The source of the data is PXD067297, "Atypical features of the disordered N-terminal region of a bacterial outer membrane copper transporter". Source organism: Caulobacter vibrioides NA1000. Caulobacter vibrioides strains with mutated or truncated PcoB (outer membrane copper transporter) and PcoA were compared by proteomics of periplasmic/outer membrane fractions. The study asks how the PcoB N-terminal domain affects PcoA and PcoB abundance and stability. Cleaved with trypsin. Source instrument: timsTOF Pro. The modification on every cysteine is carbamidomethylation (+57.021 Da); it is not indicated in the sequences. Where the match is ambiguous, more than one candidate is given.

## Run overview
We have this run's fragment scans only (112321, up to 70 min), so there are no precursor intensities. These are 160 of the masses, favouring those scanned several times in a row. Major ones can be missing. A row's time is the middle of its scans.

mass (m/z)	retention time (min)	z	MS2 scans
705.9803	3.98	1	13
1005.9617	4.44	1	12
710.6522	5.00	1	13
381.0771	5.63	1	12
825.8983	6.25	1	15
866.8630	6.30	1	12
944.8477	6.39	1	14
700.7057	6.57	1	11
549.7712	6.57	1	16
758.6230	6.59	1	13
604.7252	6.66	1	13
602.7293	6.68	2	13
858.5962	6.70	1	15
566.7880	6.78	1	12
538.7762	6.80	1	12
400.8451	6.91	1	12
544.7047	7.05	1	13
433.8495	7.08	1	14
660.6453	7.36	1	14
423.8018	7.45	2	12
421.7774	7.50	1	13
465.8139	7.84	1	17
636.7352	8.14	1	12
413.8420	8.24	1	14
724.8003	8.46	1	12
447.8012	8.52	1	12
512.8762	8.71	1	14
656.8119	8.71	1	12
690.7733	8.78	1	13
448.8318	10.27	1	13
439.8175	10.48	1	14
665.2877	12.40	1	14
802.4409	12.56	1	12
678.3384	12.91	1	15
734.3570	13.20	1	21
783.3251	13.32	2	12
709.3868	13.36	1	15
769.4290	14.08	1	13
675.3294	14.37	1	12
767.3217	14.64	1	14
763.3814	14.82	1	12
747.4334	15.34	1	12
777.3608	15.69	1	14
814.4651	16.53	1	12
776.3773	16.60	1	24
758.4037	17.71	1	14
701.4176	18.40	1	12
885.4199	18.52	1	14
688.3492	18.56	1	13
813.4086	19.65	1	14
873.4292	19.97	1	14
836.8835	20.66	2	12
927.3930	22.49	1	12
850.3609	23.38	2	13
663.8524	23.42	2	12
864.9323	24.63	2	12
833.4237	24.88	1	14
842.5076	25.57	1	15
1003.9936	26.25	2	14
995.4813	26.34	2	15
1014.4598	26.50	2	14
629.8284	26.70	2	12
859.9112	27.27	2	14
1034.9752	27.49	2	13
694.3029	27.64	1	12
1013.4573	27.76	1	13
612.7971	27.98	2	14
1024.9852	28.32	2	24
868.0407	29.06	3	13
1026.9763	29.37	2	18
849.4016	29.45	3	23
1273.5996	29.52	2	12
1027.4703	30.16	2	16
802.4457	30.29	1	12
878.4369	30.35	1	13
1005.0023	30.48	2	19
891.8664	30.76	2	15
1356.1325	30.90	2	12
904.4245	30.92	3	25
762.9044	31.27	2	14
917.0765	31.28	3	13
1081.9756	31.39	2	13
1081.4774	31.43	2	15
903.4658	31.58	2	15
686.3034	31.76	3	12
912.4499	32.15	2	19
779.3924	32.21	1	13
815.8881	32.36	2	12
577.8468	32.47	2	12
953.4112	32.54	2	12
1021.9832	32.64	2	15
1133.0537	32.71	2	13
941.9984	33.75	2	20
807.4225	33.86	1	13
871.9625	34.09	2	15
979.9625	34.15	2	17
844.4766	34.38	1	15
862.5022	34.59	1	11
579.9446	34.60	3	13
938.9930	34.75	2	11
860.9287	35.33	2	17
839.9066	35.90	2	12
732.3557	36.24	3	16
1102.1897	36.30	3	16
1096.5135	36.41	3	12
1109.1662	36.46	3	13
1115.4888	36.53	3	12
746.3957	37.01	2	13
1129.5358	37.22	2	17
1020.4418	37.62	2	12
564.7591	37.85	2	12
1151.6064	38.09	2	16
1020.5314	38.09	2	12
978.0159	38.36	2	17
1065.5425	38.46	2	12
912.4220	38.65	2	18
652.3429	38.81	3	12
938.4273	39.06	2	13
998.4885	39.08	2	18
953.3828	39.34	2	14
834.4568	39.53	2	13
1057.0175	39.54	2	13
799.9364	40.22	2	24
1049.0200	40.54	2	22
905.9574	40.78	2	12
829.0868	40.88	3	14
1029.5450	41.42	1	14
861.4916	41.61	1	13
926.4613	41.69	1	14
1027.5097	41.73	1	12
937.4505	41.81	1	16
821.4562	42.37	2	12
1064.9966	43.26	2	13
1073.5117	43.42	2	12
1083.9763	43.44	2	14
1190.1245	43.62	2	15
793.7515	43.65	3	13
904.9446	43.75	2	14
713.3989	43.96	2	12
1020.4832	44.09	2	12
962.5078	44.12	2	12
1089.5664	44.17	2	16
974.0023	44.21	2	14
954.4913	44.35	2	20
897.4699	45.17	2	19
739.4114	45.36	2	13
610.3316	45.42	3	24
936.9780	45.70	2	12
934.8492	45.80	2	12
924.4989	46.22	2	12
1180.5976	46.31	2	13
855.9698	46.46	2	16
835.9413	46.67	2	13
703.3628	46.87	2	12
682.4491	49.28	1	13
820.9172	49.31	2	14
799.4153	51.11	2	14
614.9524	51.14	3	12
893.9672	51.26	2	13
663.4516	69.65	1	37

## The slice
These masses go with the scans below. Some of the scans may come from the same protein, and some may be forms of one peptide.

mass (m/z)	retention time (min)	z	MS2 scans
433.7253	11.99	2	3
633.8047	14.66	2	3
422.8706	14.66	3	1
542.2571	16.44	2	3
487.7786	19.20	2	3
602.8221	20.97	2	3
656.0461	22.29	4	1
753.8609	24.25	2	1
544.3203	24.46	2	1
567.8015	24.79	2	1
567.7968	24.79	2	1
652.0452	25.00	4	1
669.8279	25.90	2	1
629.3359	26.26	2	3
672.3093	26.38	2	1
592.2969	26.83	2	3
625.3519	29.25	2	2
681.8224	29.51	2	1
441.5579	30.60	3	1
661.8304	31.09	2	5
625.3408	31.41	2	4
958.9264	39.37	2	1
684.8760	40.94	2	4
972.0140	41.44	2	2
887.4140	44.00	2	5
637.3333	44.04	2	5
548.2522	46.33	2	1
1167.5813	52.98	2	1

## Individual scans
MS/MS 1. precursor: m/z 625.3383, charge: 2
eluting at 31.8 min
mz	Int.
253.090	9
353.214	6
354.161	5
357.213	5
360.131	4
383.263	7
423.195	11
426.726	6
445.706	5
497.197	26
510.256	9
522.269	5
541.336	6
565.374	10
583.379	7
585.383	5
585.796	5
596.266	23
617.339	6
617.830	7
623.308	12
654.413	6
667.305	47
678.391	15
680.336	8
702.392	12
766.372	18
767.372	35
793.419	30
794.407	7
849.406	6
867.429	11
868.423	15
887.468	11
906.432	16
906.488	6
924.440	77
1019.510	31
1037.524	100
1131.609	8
Fragment annotation:
m/z 383.263: b4
m/z 423.195: int. AVHD
m/z 497.197: y4
m/z 510.256: y10-H2O++
m/z 565.374: b6-H2O
m/z 583.379: b6
m/z 596.266: y5
m/z 654.413: b7
m/z 667.305: y6
m/z 766.372: y7
m/z 849.406: y8-H2O
m/z 867.429: y8
m/z 906.432: y9-H2O
m/z 924.440: y9
m/z 1019.510: y10-H2O
m/z 1037.524: y10
Possible identities:
- VILGTVAVHDPE [very high, 99%]
From: 1-(5-phosphoribosyl)-5-[(5-phosphoribosylamino)methylideneamino] imidazole-4-carboxamide isomerase (hisA, Q9A230)

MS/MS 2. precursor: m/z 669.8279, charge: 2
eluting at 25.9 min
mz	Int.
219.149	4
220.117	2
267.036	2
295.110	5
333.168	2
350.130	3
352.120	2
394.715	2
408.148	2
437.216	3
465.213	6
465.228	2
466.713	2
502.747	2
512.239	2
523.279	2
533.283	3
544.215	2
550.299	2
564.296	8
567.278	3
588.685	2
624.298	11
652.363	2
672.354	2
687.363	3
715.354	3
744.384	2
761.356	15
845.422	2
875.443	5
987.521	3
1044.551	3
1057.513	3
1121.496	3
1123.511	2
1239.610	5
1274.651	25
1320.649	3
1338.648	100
Fragment annotation:
m/z 295.110: b2
m/z 437.216: a4
m/z 465.213: b4
m/z 567.278: y5
m/z 624.298: y6
m/z 687.363: a6
m/z 715.354: b6
m/z 761.356: y7
m/z 987.521: y9
m/z 1044.551: y10
m/z 1121.496: b10
m/z 1338.648: parent
Possible identities:
- FM(+15.99)GLIHGAYDAK [very high, 99%]
From: Homogentisate 1,2-dioxygenase (hmgA, B8H072)

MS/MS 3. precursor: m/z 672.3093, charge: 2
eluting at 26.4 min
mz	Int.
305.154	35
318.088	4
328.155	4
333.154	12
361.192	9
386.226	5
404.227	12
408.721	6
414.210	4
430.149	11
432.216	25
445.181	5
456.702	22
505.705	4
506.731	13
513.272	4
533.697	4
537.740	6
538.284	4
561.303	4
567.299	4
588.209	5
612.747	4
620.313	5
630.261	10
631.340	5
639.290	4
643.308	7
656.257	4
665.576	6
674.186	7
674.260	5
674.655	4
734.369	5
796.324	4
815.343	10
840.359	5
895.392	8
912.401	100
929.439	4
Fragment annotation:
m/z 333.154: b4
m/z 404.227: a5
m/z 414.210: b5-H2O
m/z 430.149: y3
m/z 432.216: b5
m/z 456.702: y9++
m/z 630.261: y5
m/z 643.308: b8
m/z 815.343: y8
m/z 912.401: y9
Possible identities:
- AGGFVPGGASLHNC [high, 90%]
From: Homogentisate 1,2-dioxygenase (hmgA, B8H072)

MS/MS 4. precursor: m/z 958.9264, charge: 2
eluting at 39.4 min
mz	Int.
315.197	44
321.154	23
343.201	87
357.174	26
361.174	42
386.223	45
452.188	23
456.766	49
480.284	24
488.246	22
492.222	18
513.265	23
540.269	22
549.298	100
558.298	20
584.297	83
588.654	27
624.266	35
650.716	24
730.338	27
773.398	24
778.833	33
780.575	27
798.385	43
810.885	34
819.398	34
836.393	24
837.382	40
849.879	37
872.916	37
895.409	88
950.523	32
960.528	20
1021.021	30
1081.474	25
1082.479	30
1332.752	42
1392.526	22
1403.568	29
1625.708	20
Fragment annotation:
m/z 343.201: b4
m/z 492.222: int. WTGF
m/z 540.269: b6-H2O
m/z 549.298: y5
m/z 558.298: b6
m/z 778.833: y13-H2O++
m/z 836.393: b8
m/z 895.409: y7
m/z 1081.474: y9
m/z 1082.479: y9 isotope
Possible identities:
- SAALQSDYDACWTGFPK [low, 40%]
- other [low, 60%]
From: Homogentisate 1,2-dioxygenase (hmgA, B8H072), if the peptide is right

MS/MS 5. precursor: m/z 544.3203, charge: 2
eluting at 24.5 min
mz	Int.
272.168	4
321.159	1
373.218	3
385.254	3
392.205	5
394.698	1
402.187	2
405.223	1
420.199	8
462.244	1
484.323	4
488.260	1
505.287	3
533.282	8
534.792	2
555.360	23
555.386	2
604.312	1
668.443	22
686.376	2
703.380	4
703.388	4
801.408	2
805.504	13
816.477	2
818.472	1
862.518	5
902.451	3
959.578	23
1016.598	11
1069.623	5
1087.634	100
Fragment annotation:
m/z 272.168: y2
m/z 385.254: y3
m/z 392.205: a5
m/z 402.187: b5-H2O
m/z 405.223: int. PGHI
m/z 420.199: b5
m/z 484.323: y4
m/z 505.287: a6
m/z 533.282: b6
m/z 555.360: y5
m/z 604.312: b7
m/z 668.443: y6
m/z 703.388: b8
m/z 805.504: y7
m/z 816.477: b9
m/z 862.518: y8
m/z 959.578: y9
m/z 1016.598: y10
m/z 1087.634: parent
Possible identities:
- AGPGHIAVIPR [very high, 99%]
From: Homogentisate 1,2-dioxygenase (hmgA, B8H072)

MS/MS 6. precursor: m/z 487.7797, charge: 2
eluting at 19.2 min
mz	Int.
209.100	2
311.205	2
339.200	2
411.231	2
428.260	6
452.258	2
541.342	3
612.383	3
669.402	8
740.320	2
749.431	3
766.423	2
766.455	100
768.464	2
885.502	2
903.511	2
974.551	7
Fragment annotation:
m/z 209.100: b2
m/z 339.200: int. PGAL
m/z 411.231: y4-NH3
m/z 428.260: y4
m/z 452.258: y9++
m/z 541.342: y5
m/z 612.383: y6
m/z 669.402: y7
m/z 749.431: y8-NH3
m/z 766.455: y8
m/z 903.511: y9
m/z 974.551: parent
Possible identities:
- AHPGALPVGR [very high, 99%]
From: Homogentisate 1,2-dioxygenase (hmgA, B8H072)

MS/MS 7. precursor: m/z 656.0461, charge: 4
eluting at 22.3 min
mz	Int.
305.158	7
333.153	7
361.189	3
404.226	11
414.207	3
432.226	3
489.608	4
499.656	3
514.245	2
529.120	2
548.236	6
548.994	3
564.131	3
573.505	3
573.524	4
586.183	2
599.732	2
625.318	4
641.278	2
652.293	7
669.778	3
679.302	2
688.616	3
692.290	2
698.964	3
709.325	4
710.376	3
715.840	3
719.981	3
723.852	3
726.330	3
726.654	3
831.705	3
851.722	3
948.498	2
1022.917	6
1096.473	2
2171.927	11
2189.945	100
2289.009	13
Compared with scan 3, the neutral mass is about 1277.55 Da heavier. The peaks in common include scan 3's b4 and b5. Shifted by that mass: that scan's y9 to 2189.945 (y21 here).
Fragment annotation:
m/z 333.153: b4
m/z 361.189: int. GGFV
m/z 404.226: a5
m/z 414.207: b5-H2O
m/z 432.226: b5
m/z 625.318: b8-H2O
m/z 679.302: y19+++
m/z 831.705: y24+++
m/z 2171.927: y21-H2O
m/z 2189.945: y21
m/z 2289.009: y22
Possible identities:
- AGGFVPGGASLHNCM(+15.99)SDHGPDVASHK [low, 60%]
- other [low, 40%]
From: Homogentisate 1,2-dioxygenase (hmgA, B8H072), if the peptide is right

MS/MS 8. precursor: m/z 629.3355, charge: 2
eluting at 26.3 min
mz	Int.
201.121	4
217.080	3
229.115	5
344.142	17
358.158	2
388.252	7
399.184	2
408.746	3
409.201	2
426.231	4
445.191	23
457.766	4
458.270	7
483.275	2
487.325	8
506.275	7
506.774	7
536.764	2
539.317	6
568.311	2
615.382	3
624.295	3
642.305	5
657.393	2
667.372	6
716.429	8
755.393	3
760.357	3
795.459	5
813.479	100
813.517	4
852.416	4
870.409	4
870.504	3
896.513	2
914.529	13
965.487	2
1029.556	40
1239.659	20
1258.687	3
Fragment annotation:
m/z 201.121: a2
m/z 217.080: int. DT
m/z 229.115: b2
m/z 344.142: b3
m/z 388.252: y3
m/z 426.231: int. PTQV
m/z 445.191: b4
m/z 457.766: y8++
m/z 487.325: y4
m/z 506.275: y9-H2O++
m/z 506.774: y9-NH3++
m/z 539.317: int. PTQVI
m/z 615.382: y5
m/z 667.372: int. PTQVIQ
m/z 716.429: y6
m/z 795.459: y7-H2O
m/z 813.479: y7
m/z 852.416: b8-H2O
m/z 870.409: b8
m/z 896.513: y8-H2O
m/z 914.529: y8
m/z 965.487: b9-H2O
m/z 1029.556: y9
Possible identities:
- DIDTPTQVIQK [very high, 99%]
From: Homogentisate 1,2-dioxygenase (hmgA, B8H072)

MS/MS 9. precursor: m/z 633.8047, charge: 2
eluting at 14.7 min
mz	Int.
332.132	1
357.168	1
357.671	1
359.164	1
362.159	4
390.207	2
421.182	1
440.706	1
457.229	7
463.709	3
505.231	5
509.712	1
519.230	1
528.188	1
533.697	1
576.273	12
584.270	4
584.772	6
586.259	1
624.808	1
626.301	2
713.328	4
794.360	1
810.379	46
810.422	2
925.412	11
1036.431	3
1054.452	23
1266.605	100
Fragment annotation:
m/z 357.168: y7++
m/z 390.207: y4
m/z 421.182: int. DPHA
m/z 457.229: b4
m/z 505.231: y5
m/z 576.273: y6
m/z 584.270: y11++
m/z 624.808: parent-H2O++
m/z 713.328: y7
m/z 810.379: y8
m/z 925.412: y9
m/z 1036.431: y10-H2O
m/z 1054.452: y10
m/z 1266.605: parent
Possible identities:
- VIEDPHADGSAR [very high, 99%]
From: Citrate lyase beta subunit (CCNA_03094, A0A0H3CAR4)

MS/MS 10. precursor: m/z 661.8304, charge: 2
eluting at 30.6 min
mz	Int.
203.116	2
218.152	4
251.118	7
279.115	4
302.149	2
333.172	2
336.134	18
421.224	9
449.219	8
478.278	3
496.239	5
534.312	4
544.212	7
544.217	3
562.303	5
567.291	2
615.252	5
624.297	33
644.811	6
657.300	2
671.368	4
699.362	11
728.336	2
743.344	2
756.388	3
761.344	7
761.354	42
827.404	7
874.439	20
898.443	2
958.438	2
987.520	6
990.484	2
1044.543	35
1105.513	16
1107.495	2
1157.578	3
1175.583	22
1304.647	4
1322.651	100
Compared with scan 2, this peptide measures about 15.99 Da lighter. Shared peaks include that scan's y6, y7, y9 and y10. Shifted by that mass: that scan's b2 to 279.115, b4 to 449.219, b6 to 699.362, b10 to 1105.513.
Fragment annotation:
m/z 218.152: y2
m/z 251.118: a2
m/z 279.115: b2
m/z 333.172: y3
m/z 336.134: b3
m/z 421.224: a4
m/z 449.219: b4
m/z 496.239: y4
m/z 534.312: a5
m/z 562.303: b5
m/z 624.297: y6
m/z 671.368: a6
m/z 699.362: b6
m/z 743.344: y7-H2O
m/z 756.388: b7
m/z 761.354: y7
m/z 874.439: y8
m/z 987.520: y9
m/z 990.484: b9
m/z 1044.543: y10
m/z 1105.513: b10
m/z 1157.578: y11-H2O
m/z 1175.583: y11
m/z 1322.651: parent
Possible identities:
- FMGLIHGAYDAK [very high, 99%]
From: Homogentisate 1,2-dioxygenase (hmgA, B8H072)

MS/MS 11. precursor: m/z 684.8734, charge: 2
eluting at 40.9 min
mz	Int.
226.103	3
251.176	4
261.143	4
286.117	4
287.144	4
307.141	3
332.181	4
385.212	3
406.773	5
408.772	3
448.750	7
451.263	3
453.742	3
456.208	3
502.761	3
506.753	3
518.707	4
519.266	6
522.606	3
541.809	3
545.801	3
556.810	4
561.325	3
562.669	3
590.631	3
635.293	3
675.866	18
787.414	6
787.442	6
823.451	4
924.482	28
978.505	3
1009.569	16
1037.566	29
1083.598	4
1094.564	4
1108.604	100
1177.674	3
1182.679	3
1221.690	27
Fragment annotation:
m/z 261.143: y2
m/z 332.181: y3
m/z 385.212: b6-H2O++
m/z 453.742: b7-H2O++
m/z 545.801: b9-H2O++
m/z 675.866: parent-H2O++
m/z 787.414: b6
m/z 924.482: b7
m/z 1009.569: a8
m/z 1037.566: b8
m/z 1083.598: y9
m/z 1108.604: b9
m/z 1221.690: b10
Possible identities:
- WVFRPTHLALE [very high, 99%]
From: Homogentisate 1,2-dioxygenase (hmgA, B8H072)

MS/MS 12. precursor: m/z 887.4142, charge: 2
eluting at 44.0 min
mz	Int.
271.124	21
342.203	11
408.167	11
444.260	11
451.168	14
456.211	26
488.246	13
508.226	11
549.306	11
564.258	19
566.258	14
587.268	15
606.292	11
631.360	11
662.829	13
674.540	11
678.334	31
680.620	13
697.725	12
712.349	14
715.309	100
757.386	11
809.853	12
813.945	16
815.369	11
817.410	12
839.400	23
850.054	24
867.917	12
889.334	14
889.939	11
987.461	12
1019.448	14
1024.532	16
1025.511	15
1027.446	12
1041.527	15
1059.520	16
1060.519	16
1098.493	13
Fragment annotation:
m/z 342.203: int. LLD
m/z 451.168: y4
m/z 564.258: y5
m/z 715.309: b7
m/z 1041.527: y10-H2O
m/z 1059.520: y10
m/z 1060.519: y10 isotope
Possible identities:
- DAPMTQAPDAVLLDTSE [low, 60%]
- other [low, 40%]
From: Cytidylate kinase (cmk, B8H6A7), if the peptide is right

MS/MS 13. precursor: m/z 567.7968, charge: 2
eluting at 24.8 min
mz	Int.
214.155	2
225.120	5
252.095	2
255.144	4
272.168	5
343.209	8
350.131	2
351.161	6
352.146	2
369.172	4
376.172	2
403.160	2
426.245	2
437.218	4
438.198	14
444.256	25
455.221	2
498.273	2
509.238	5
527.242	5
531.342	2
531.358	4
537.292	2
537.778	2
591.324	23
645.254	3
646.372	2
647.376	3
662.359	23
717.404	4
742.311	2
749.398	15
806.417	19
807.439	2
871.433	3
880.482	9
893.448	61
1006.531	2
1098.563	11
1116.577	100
Fragment annotation:
m/z 214.155: a2
m/z 225.120: b2-NH3
m/z 255.144: y2-NH3
m/z 272.168: y2
m/z 343.209: y3
m/z 369.172: b4-NH3
m/z 426.245: y4-H2O
m/z 444.256: y4
m/z 455.221: b5-H2O
m/z 527.242: b6-NH3
m/z 591.324: y5
m/z 662.359: y6
m/z 749.398: y7
m/z 806.417: y8
m/z 893.448: y9
m/z 1006.531: y10
Possible identities:
- QLSGSAFTAPR [very high, 99%]
From: Homogentisate 1,2-dioxygenase (hmgA, B8H072)

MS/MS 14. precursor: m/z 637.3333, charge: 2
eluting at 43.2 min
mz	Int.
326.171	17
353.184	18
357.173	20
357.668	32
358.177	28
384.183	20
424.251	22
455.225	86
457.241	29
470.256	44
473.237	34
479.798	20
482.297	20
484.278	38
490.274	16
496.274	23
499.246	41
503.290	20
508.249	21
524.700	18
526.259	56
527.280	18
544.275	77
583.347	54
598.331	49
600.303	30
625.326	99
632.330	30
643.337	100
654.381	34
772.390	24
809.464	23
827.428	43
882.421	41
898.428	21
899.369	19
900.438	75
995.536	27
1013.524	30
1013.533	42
Fragment annotation:
m/z 384.183: b4-H2O
m/z 455.225: b5-H2O
m/z 473.237: b5
m/z 484.278: y4-H2O
m/z 526.259: b6-H2O
m/z 544.275: b6
m/z 625.326: b7-H2O
m/z 643.337: b7
m/z 772.390: b8
m/z 882.421: b9-H2O
m/z 900.438: b9
m/z 995.536: b10-H2O
m/z 1013.524: b10
Possible identities:
- SVNTAAVEQILE [very high, 99%]
From: 1-(5-phosphoribosyl)-5-[(5-phosphoribosylamino)methylideneamino] imidazole-4-carboxamide isomerase (hisA, Q9A230)

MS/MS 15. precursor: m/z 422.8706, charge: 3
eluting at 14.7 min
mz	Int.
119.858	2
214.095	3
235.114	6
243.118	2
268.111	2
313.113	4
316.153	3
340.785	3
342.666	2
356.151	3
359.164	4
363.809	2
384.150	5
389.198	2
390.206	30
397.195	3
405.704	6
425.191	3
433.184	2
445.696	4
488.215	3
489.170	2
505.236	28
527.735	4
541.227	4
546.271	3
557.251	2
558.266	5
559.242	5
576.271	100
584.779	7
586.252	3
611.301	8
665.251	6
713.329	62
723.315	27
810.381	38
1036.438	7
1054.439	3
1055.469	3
The same neutral mass as scan 9, in a different charge state and at about the same time. The peaks in common include that scan's y4, y5, y6, y7, y8 and y10.
Fragment annotation:
m/z 390.206: y4
m/z 405.704: y8++
m/z 488.215: y5-NH3
m/z 505.236: y5
m/z 527.735: y10++
m/z 558.266: y6-H2O
m/z 559.242: y6-NH3
m/z 576.271: y6
m/z 713.329: y7
m/z 810.381: y8
m/z 1036.438: y10-H2O
m/z 1054.439: y10
Possible identities:
- VIEDPHADGSAR [very high, 99%]
From: Citrate lyase beta subunit (CCNA_03094, A0A0H3CAR4)

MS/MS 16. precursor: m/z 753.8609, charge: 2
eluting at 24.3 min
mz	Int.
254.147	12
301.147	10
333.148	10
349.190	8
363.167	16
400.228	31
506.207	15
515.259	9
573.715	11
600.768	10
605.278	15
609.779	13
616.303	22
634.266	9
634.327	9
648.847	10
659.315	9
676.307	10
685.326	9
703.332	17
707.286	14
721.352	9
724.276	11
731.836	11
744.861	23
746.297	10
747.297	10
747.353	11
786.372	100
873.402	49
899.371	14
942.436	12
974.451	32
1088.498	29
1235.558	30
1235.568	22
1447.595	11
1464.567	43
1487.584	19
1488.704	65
Fragment annotation:
m/z 254.147: b3-H2O
m/z 363.167: int. FNT
m/z 515.259: b5-H2O
m/z 609.779: y11-NH3++
m/z 616.303: b6-H2O
m/z 634.327: b6
m/z 659.315: y12-NH3++
m/z 703.332: b7-H2O
m/z 721.352: b7
m/z 744.861: parent-H2O++
m/z 786.372: y7
m/z 873.402: y8
m/z 974.451: y9
m/z 1088.498: y10
m/z 1235.568: y11
Possible identities:
- ATVFNTSPADQ(+0.98)AQR [low, 45%]
- ATVFNTSPADQAQ(+0.98)R [low, 40%]
- other [very low, 15%]
From: 1-(5-phosphoribosyl)-5-[(5-phosphoribosylamino)methylideneamino] imidazole-4-carboxamide isomerase (hisA, Q9A230)

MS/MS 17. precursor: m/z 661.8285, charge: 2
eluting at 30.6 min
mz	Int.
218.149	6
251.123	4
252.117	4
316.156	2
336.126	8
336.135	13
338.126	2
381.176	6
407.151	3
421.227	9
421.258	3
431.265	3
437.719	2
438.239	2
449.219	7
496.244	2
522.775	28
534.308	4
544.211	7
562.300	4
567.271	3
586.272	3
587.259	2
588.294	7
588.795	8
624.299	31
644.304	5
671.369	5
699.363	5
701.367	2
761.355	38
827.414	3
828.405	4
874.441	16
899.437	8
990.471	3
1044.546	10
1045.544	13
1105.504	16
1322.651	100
Same precursor as scan 10 and at about the same time. Shared peaks include scan 10's b9, b10, y2, y4, y6, y7, y8 and y10.
Fragment annotation:
m/z 218.149: y2
m/z 251.123: a2
m/z 316.156: y3-NH3
m/z 336.135: b3
m/z 381.176: y7++
m/z 407.151: int. GAYD
m/z 421.227: a4
m/z 437.719: y8++
m/z 449.219: b4
m/z 496.244: y4
m/z 522.775: y10++
m/z 534.308: a5
m/z 562.300: b5
m/z 567.271: y5
m/z 588.294: y11++
m/z 588.795: y11++ isotope
m/z 624.299: y6
m/z 671.369: a6
m/z 699.363: b6
m/z 761.355: y7
m/z 827.414: b8
m/z 874.441: y8
m/z 990.471: b9
m/z 1044.546: y10
m/z 1045.544: y10 isotope
m/z 1105.504: b10
m/z 1322.651: parent
Possible identities:
- FMGLIHGAYDAK [very high, 99%]
From: Homogentisate 1,2-dioxygenase (hmgA, B8H072)

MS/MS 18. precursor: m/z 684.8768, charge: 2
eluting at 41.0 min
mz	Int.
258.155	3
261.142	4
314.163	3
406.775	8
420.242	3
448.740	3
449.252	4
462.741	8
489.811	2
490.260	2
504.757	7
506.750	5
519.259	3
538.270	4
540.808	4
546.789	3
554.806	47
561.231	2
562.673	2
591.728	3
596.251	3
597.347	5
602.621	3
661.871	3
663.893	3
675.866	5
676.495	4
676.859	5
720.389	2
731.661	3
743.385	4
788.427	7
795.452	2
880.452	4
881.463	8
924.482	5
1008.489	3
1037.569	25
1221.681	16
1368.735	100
Fragment annotation:
m/z 261.142: y2
m/z 449.252: int. PTHL
m/z 462.741: b7++
m/z 554.806: b9++
m/z 675.866: parent-H2O++
m/z 924.482: b7
m/z 1037.569: b8
m/z 1221.681: b10
m/z 1368.735: parent
Possible identities:
- WVFRPTHLALE [very low, 35%]
- other [moderate, 65%]
From: Homogentisate 1,2-dioxygenase (hmgA, B8H072), if the peptide is right

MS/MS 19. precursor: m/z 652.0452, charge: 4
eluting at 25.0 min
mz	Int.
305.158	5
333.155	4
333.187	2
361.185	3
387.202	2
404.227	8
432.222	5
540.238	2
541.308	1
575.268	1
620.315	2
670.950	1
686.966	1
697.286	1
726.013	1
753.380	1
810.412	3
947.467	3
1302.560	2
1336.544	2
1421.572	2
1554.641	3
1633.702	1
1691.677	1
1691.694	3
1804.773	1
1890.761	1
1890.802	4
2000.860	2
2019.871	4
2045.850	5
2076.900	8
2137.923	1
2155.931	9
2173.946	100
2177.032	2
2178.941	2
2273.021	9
Compared with scan 3, the neutral mass is about 1261.55 Da heavier. The peaks in common include that scan's b4 and b5. Shifted by that mass: scan 3's y3 to 1691.694 (y15 here), y8 to 2076.900 (y20 here), y9 to 2173.946 (y21 here).
Fragment annotation:
m/z 305.158: a4
m/z 333.155: b4
m/z 361.185: int. GGFV
m/z 404.227: a5
m/z 432.222: b5
m/z 541.308: y5
m/z 575.268: y11++
m/z 753.380: y7
m/z 810.412: y8
m/z 947.467: y9
m/z 1554.641: y14
m/z 1691.694: y15
m/z 1804.773: y16
m/z 2019.871: y19
m/z 2076.900: y20
m/z 2155.931: y21-H2O
m/z 2173.946: y21
m/z 2273.021: y22
Possible identities:
- AGGFVPGGASLHNCMSDHGPDVASHK [high, 90%]
From: Homogentisate 1,2-dioxygenase (hmgA, B8H072)

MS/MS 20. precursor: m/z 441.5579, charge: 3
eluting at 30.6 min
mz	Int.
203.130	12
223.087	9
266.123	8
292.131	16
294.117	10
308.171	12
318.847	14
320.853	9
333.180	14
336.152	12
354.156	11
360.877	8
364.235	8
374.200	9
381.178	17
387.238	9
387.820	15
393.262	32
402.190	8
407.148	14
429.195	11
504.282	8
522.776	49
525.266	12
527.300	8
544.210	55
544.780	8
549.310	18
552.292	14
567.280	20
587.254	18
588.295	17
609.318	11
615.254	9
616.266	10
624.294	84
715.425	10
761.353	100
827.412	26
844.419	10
Same neutral mass as scan 10, at another charge and at about the same time. Shared peaks include that scan's y3, y6 and y7.
Fragment annotation:
m/z 266.123: int. HGA
m/z 308.171: int. IHG
m/z 333.180: y3
m/z 364.235: int. LIH
m/z 381.178: y7++
m/z 522.776: y10++
m/z 567.280: y5
m/z 588.295: y11++
m/z 624.294: y6
m/z 761.353: y7
m/z 827.412: b8
Possible identities:
- FMGLIHGAYDAK [very high, 99%]
From: Homogentisate 1,2-dioxygenase (hmgA, B8H072)

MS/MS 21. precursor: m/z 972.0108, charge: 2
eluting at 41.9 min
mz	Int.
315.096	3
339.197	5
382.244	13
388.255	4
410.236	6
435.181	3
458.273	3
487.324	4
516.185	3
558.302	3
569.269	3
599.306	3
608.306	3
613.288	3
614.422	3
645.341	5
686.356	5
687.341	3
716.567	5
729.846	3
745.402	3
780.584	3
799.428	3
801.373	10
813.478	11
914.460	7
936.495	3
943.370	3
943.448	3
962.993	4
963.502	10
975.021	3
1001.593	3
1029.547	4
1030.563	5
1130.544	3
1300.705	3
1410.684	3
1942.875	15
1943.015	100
Compared with scan 8, this peptide measures about 685.35 Da heavier. Recurring here: scan 8's y3, y4, y7 and y9. Shifted by that mass: scan 8's b2 to 914.460 (b9 here), b4 to 1130.544 (b11 here).
Fragment annotation:
m/z 339.197: b4
m/z 382.244: a5
m/z 388.255: y3
m/z 410.236: b5
m/z 487.324: y4
m/z 686.356: b7
m/z 801.373: b8
m/z 813.478: y7
m/z 914.460: b9
m/z 936.495: y17++
m/z 962.993: parent-H2O++
m/z 963.502: parent-NH3++
m/z 1029.547: y9
m/z 1130.544: b11
m/z 1943.015: parent
Possible identities:
- APVAAFEDIDTPTQVIQK [very high, 99%]
From: Homogentisate 1,2-dioxygenase (hmgA, B8H072)

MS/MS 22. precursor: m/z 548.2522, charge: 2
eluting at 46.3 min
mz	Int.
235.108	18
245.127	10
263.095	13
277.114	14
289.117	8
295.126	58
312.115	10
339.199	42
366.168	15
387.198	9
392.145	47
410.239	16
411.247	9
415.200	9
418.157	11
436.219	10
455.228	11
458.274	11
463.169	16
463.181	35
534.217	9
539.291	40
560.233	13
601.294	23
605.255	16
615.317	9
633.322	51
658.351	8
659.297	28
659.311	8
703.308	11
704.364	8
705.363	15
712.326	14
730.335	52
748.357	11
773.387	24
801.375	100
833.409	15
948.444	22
Fragment annotation:
m/z 235.108: a2
m/z 277.114: y2-H2O
m/z 295.126: y2
m/z 339.199: int. APVA
m/z 366.168: y3
m/z 392.145: b3
m/z 463.181: b4
m/z 560.233: b5
m/z 615.317: y6-H2O
m/z 633.322: y6
m/z 659.297: b6
m/z 704.364: y7
m/z 712.326: b7-H2O
m/z 730.335: b7
m/z 801.375: b8
m/z 833.409: y8
m/z 948.444: b9
Possible identities:
- DFEAPVAAFE [very high, 99%]
From: Homogentisate 1,2-dioxygenase (hmgA, B8H072)

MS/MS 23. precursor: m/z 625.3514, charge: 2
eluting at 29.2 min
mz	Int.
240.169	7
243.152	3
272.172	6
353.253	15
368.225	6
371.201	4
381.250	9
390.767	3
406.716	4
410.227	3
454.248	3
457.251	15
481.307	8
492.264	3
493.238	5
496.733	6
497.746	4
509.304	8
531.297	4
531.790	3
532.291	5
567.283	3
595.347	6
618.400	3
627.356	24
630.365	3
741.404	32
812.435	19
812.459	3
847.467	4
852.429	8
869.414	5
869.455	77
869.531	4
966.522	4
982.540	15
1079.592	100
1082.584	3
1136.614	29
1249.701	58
Fragment annotation:
m/z 240.169: a3
m/z 272.172: y2
m/z 353.253: a4
m/z 371.201: y7++
m/z 381.250: b4
m/z 406.716: y8++
m/z 457.251: y4
m/z 509.304: b6
m/z 531.790: y11-NH3++
m/z 627.356: y6
m/z 741.404: y7
m/z 812.435: y8
m/z 847.467: b10-NH3
m/z 852.429: y9-NH3
m/z 869.455: y9
m/z 982.540: y10
m/z 1079.592: y11
m/z 1136.614: y12
m/z 1249.701: parent
Possible identities:
- LGPIGANGLANPR [very high, 99%]
From: Homogentisate 1,2-dioxygenase (hmgA, B8H072)

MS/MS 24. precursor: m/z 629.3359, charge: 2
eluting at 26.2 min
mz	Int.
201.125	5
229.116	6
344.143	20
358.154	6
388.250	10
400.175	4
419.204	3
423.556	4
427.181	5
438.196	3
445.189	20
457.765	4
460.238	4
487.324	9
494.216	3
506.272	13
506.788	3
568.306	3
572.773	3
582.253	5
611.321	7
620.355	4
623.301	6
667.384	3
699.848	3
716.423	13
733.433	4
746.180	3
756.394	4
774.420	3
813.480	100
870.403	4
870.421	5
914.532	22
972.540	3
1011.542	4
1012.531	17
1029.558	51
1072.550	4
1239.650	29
The same precursor as scan 8 and at about the same time. The peaks in common include scan 8's b8, y3, y4, y6, y7, y8, y8++ and y9.
Fragment annotation:
m/z 201.125: a2
m/z 229.116: b2
m/z 344.143: b3
m/z 388.250: y3
m/z 427.181: b4-H2O
m/z 445.189: b4
m/z 457.765: y8++
m/z 487.324: y4
m/z 506.272: y9-H2O++
m/z 716.423: y6
m/z 813.480: y7
m/z 870.421: b8
m/z 914.532: y8
m/z 1011.542: y9-H2O
m/z 1012.531: y9-NH3
m/z 1029.558: y9
Possible identities:
- DIDTPTQVIQK [very high, 99%]
From: Homogentisate 1,2-dioxygenase (hmgA, B8H072)

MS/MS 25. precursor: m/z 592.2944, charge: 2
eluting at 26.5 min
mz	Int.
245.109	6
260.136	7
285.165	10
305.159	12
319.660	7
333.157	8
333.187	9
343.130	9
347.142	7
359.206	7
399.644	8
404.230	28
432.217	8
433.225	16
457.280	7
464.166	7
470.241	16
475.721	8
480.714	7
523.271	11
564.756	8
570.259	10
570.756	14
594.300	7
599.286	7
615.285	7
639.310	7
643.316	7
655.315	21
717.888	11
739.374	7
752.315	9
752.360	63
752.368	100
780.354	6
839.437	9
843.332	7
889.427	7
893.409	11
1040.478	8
Relative to scan 3, this peptide measures about 160.03 Da lighter. Recurring here: scan 3's b4, b5 and b8. Shifted by that mass: scan 3's y5 to 470.241 (y4 here), y8 to 655.315 (y7 here), y9 to 752.368 (y8 here).
Fragment annotation:
m/z 305.159: a4
m/z 333.157: b4
m/z 404.230: a5
m/z 432.217: b5
m/z 470.241: y4
m/z 523.271: y5-H2O
m/z 643.316: b8
m/z 655.315: y7
m/z 752.368: y8
Possible identities:
- AGGFVPGGASLHN [high, 85%]
- other [very low, 15%]
From: Homogentisate 1,2-dioxygenase (hmgA, B8H072)

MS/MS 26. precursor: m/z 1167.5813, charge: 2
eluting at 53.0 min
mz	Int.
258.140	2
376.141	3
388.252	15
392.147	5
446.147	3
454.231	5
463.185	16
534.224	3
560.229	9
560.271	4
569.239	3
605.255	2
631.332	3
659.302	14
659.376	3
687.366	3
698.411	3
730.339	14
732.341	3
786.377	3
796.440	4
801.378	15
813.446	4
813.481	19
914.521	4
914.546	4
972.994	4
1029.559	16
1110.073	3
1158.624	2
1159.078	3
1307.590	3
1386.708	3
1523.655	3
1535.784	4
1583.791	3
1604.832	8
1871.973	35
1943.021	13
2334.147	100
Against scan 21, this peptide measures about 391.14 Da heavier. Recurring here: that scan's y3, y7 and y9. Moved by the same mass: that scan's b4 to 730.339 (b7 here), b5 to 801.378 (b8 here).
Fragment annotation:
m/z 388.252: y3
m/z 392.147: b3
m/z 463.185: b4
m/z 560.229: b5
m/z 659.302: b6
m/z 698.411: y6-H2O
m/z 730.339: b7
m/z 801.378: b8
m/z 813.481: y7
m/z 914.521: y8
m/z 1029.559: y9
m/z 1110.073: y20++
m/z 1159.078: parent-NH3++
m/z 1386.708: y12
m/z 1604.832: y14
m/z 1871.973: y17
m/z 1943.021: y18
m/z 2334.147: parent
Possible identities:
- DFEAPVAAFEDIDTPTQVIQK [very high, 99%]
From: Homogentisate 1,2-dioxygenase (hmgA, B8H072)

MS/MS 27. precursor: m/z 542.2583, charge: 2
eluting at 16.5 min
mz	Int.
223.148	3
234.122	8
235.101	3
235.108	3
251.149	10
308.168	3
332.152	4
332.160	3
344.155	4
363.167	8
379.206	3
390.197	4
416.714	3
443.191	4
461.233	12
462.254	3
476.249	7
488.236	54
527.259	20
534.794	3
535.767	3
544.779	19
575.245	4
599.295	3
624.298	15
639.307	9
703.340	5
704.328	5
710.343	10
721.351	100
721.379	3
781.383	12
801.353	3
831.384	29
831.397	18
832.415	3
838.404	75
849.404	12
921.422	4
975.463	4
Fragment annotation:
m/z 235.108: b2
m/z 332.160: int. PYA
m/z 363.167: b3
m/z 390.197: y3
m/z 443.191: b4-NH3
m/z 461.233: y4
m/z 575.245: int. PYAQD
m/z 624.298: y5
m/z 703.340: y6-H2O
m/z 704.328: y6-NH3
m/z 721.351: y6
m/z 831.397: y7-H2O
m/z 849.404: y7
Possible identities:
- AYQPYAQDK [very high, 99%]
From: Homogentisate 1,2-dioxygenase (hmgA, B8H072)

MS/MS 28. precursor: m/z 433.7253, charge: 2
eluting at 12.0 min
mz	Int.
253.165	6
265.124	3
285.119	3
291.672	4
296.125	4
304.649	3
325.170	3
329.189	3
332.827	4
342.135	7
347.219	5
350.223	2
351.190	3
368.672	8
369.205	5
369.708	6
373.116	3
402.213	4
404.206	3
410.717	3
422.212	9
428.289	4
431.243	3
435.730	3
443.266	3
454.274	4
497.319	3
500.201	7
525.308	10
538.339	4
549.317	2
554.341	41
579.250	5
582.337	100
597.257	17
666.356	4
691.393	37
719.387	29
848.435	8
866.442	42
Fragment annotation:
m/z 253.165: b2-NH3
m/z 285.119: y2
m/z 291.672: b6++
m/z 342.135: y3
m/z 350.223: b3-NH3
m/z 351.190: b7-H2O++
m/z 368.672: y7-NH3++
m/z 454.274: b4
m/z 497.319: a5
m/z 500.201: y5
m/z 525.308: b5
m/z 579.250: y6-H2O
m/z 582.337: b6
m/z 597.257: y6
m/z 691.393: a7
m/z 719.387: b7
m/z 866.442: parent
Possible identities:
- LRPSAGHE [very high, 99%]
From: Homogentisate 1,2-dioxygenase (hmgA, B8H072)

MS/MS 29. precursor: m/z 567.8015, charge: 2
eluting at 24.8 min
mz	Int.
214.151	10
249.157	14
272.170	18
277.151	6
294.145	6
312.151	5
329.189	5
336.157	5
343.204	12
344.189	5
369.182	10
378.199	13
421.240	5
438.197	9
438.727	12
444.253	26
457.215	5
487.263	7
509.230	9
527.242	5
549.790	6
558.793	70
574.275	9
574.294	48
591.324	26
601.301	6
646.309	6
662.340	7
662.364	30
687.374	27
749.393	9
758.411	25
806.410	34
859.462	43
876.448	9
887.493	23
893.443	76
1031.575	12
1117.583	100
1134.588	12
The same precursor as scan 13 and at about the same time. The peaks in common include scan 13's y2, y3, y4, y5, y6, y7, y8 and y9.
Fragment annotation:
m/z 214.151: a2
m/z 272.170: y2
m/z 312.151: b3-NH3
m/z 343.204: y3
m/z 369.182: b4-NH3
m/z 444.253: y4
m/z 527.242: b6-NH3
m/z 558.793: parent-H2O++
m/z 574.294: y5-NH3
m/z 591.324: y5
m/z 662.364: y6
m/z 749.393: y7
m/z 806.410: y8
m/z 893.443: y9
m/z 1134.588: parent
Possible identities:
- QLSGSAFTAPR [very high, 99%]
From: Homogentisate 1,2-dioxygenase (hmgA, B8H072)

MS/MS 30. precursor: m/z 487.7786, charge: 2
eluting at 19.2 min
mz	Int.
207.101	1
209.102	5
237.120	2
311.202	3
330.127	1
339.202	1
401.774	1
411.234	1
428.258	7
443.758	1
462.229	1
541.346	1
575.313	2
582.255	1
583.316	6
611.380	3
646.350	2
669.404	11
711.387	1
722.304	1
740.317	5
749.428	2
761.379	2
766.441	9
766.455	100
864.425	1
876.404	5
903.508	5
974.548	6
The same precursor as scan 6 and at about the same time. The peaks in common include that scan's b2, y4, y5, y7, y8 and y9.
Fragment annotation:
m/z 209.102: b2
m/z 339.202: int. PGAL
m/z 411.234: y4-NH3
m/z 428.258: y4
m/z 541.346: y5
m/z 669.404: y7
m/z 749.428: y8-NH3
m/z 766.455: y8
m/z 903.508: y9
m/z 974.548: parent
Possible identities:
- AHPGALPVGR [very high, 99%]
From: Homogentisate 1,2-dioxygenase (hmgA, B8H072)

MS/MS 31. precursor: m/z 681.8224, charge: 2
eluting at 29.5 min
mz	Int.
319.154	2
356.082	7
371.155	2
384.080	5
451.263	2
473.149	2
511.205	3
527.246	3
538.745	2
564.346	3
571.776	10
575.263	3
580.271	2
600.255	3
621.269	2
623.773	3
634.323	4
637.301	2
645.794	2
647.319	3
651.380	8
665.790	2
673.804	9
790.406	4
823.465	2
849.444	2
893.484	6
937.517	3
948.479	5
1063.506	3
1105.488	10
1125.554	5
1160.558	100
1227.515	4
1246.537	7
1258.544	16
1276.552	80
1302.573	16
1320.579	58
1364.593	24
Fragment annotation:
m/z 371.155: int. PDGT
m/z 527.246: int. PDGTGV
m/z 571.776: y12-H2O++
m/z 634.323: y6
m/z 637.301: y13-H2O++
m/z 790.406: y8
m/z 948.479: y10
m/z 1063.506: y11
m/z 1160.558: y12
Possible identities:
- AMPDGTGVAMIDGK [high, 85%]
- other [very low, 15%]
From: Citrate lyase beta subunit (CCNA_03094, A0A0H3CAR4)

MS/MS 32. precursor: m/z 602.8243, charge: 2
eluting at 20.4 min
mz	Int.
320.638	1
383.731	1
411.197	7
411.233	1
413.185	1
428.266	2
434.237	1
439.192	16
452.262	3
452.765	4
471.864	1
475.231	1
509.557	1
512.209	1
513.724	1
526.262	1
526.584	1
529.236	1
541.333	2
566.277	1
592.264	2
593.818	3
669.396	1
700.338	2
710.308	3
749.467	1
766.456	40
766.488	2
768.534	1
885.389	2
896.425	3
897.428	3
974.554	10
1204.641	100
Compared with scan 6, the neutral mass is about 230.09 Da heavier. Shared peaks include that scan's y4, y7, y8 and y9++. Shifted by that mass: that scan's b2 to 439.192 (b4 here).
Fragment annotation:
m/z 383.731: y8++
m/z 411.197: a4
m/z 411.233: y4-NH3
m/z 428.266: y4
m/z 439.192: b4
m/z 452.262: y9++
m/z 593.818: parent-H2O++
m/z 669.396: y7
m/z 766.456: y8
m/z 974.554: y10
m/z 1204.641: parent
Possible identities:
- TEAHPGALPVGR [high, 90%]
From: Homogentisate 1,2-dioxygenase (hmgA, B8H072)

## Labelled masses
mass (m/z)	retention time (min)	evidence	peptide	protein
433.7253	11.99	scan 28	LRPSAGHE	hmgA
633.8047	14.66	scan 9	VIEDPHADGSAR	Citrate lyase beta subunit (A0A0H3CAR4)
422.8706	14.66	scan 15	VIEDPHADGSAR	Citrate lyase beta subunit (A0A0H3CAR4)
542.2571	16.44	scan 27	AYQPYAQDK	hmgA
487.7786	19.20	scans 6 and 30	AHPGALPVGR	hmgA
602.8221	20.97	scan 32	TEAHPGALPVGR	hmgA
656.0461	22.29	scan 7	AGGFVPGGASLHNCM(+15.99)SDHGPDVASHK (uncertain)	hmgA, if the peptide is right
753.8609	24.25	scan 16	ATVFNTSPADQ(+0.98)AQR (site uncertain)	hisA
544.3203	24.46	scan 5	AGPGHIAVIPR	hmgA
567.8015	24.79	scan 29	QLSGSAFTAPR	hmgA
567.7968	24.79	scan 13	QLSGSAFTAPR	hmgA
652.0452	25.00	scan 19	AGGFVPGGASLHNCMSDHGPDVASHK	hmgA
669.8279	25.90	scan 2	FM(+15.99)GLIHGAYDAK	hmgA
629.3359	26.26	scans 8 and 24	DIDTPTQVIQK	hmgA
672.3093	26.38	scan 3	AGGFVPGGASLHNC	hmgA
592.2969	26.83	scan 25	AGGFVPGGASLHN	hmgA
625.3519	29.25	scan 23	LGPIGANGLANPR	hmgA
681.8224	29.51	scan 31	AMPDGTGVAMIDGK	Citrate lyase beta subunit (A0A0H3CAR4)
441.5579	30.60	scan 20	FMGLIHGAYDAK	hmgA
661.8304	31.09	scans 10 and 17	FMGLIHGAYDAK	hmgA
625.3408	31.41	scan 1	VILGTVAVHDPE	hisA
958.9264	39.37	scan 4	SAALQSDYDACWTGFPK (only a guess)	hmgA, if the peptide is right
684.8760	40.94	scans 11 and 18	WVFRPTHLALE	hmgA
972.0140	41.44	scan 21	APVAAFEDIDTPTQVIQK	hmgA
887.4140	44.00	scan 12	DAPMTQAPDAVLLDTSE (uncertain)	cmk, if the peptide is right
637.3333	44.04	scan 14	SVNTAAVEQILE	hisA
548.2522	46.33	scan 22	DFEAPVAAFE	hmgA
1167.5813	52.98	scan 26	DFEAPVAAFEDIDTPTQVIQK	hmgA

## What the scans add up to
- Scans 1, 14 and 16: 3 peptides of 1-(5-phosphoribosyl)-5-[(5-phosphoribosylamino)methylideneamino] imidazole-4-carboxamide isomerase (hisA, Q9A230). These scans cover residues 25-38, 60-71 and 100-111 of its 241 residues.
- Scans 2, 3, 5, 6, 8, 10, 11, 13, 17, 19, 20, 21, 22, 23, 24, 25, 26, 27, 28, 29, 30 and 32: 16 peptides of Homogentisate 1,2-dioxygenase (hmgA, B8H072). These scans cover residues 15-26, 40-50, 61-77, 167-177, 206-239, 333-370 and 394-404 of its 425 residues. Scans 4, 7 and 18 may belong here too.
- Scans 9, 15 and 31: 2 peptides of Citrate lyase beta subunit (CCNA_03094, A0A0H3CAR4). These scans cover residues 209-220 and 306-319 of its 352 residues.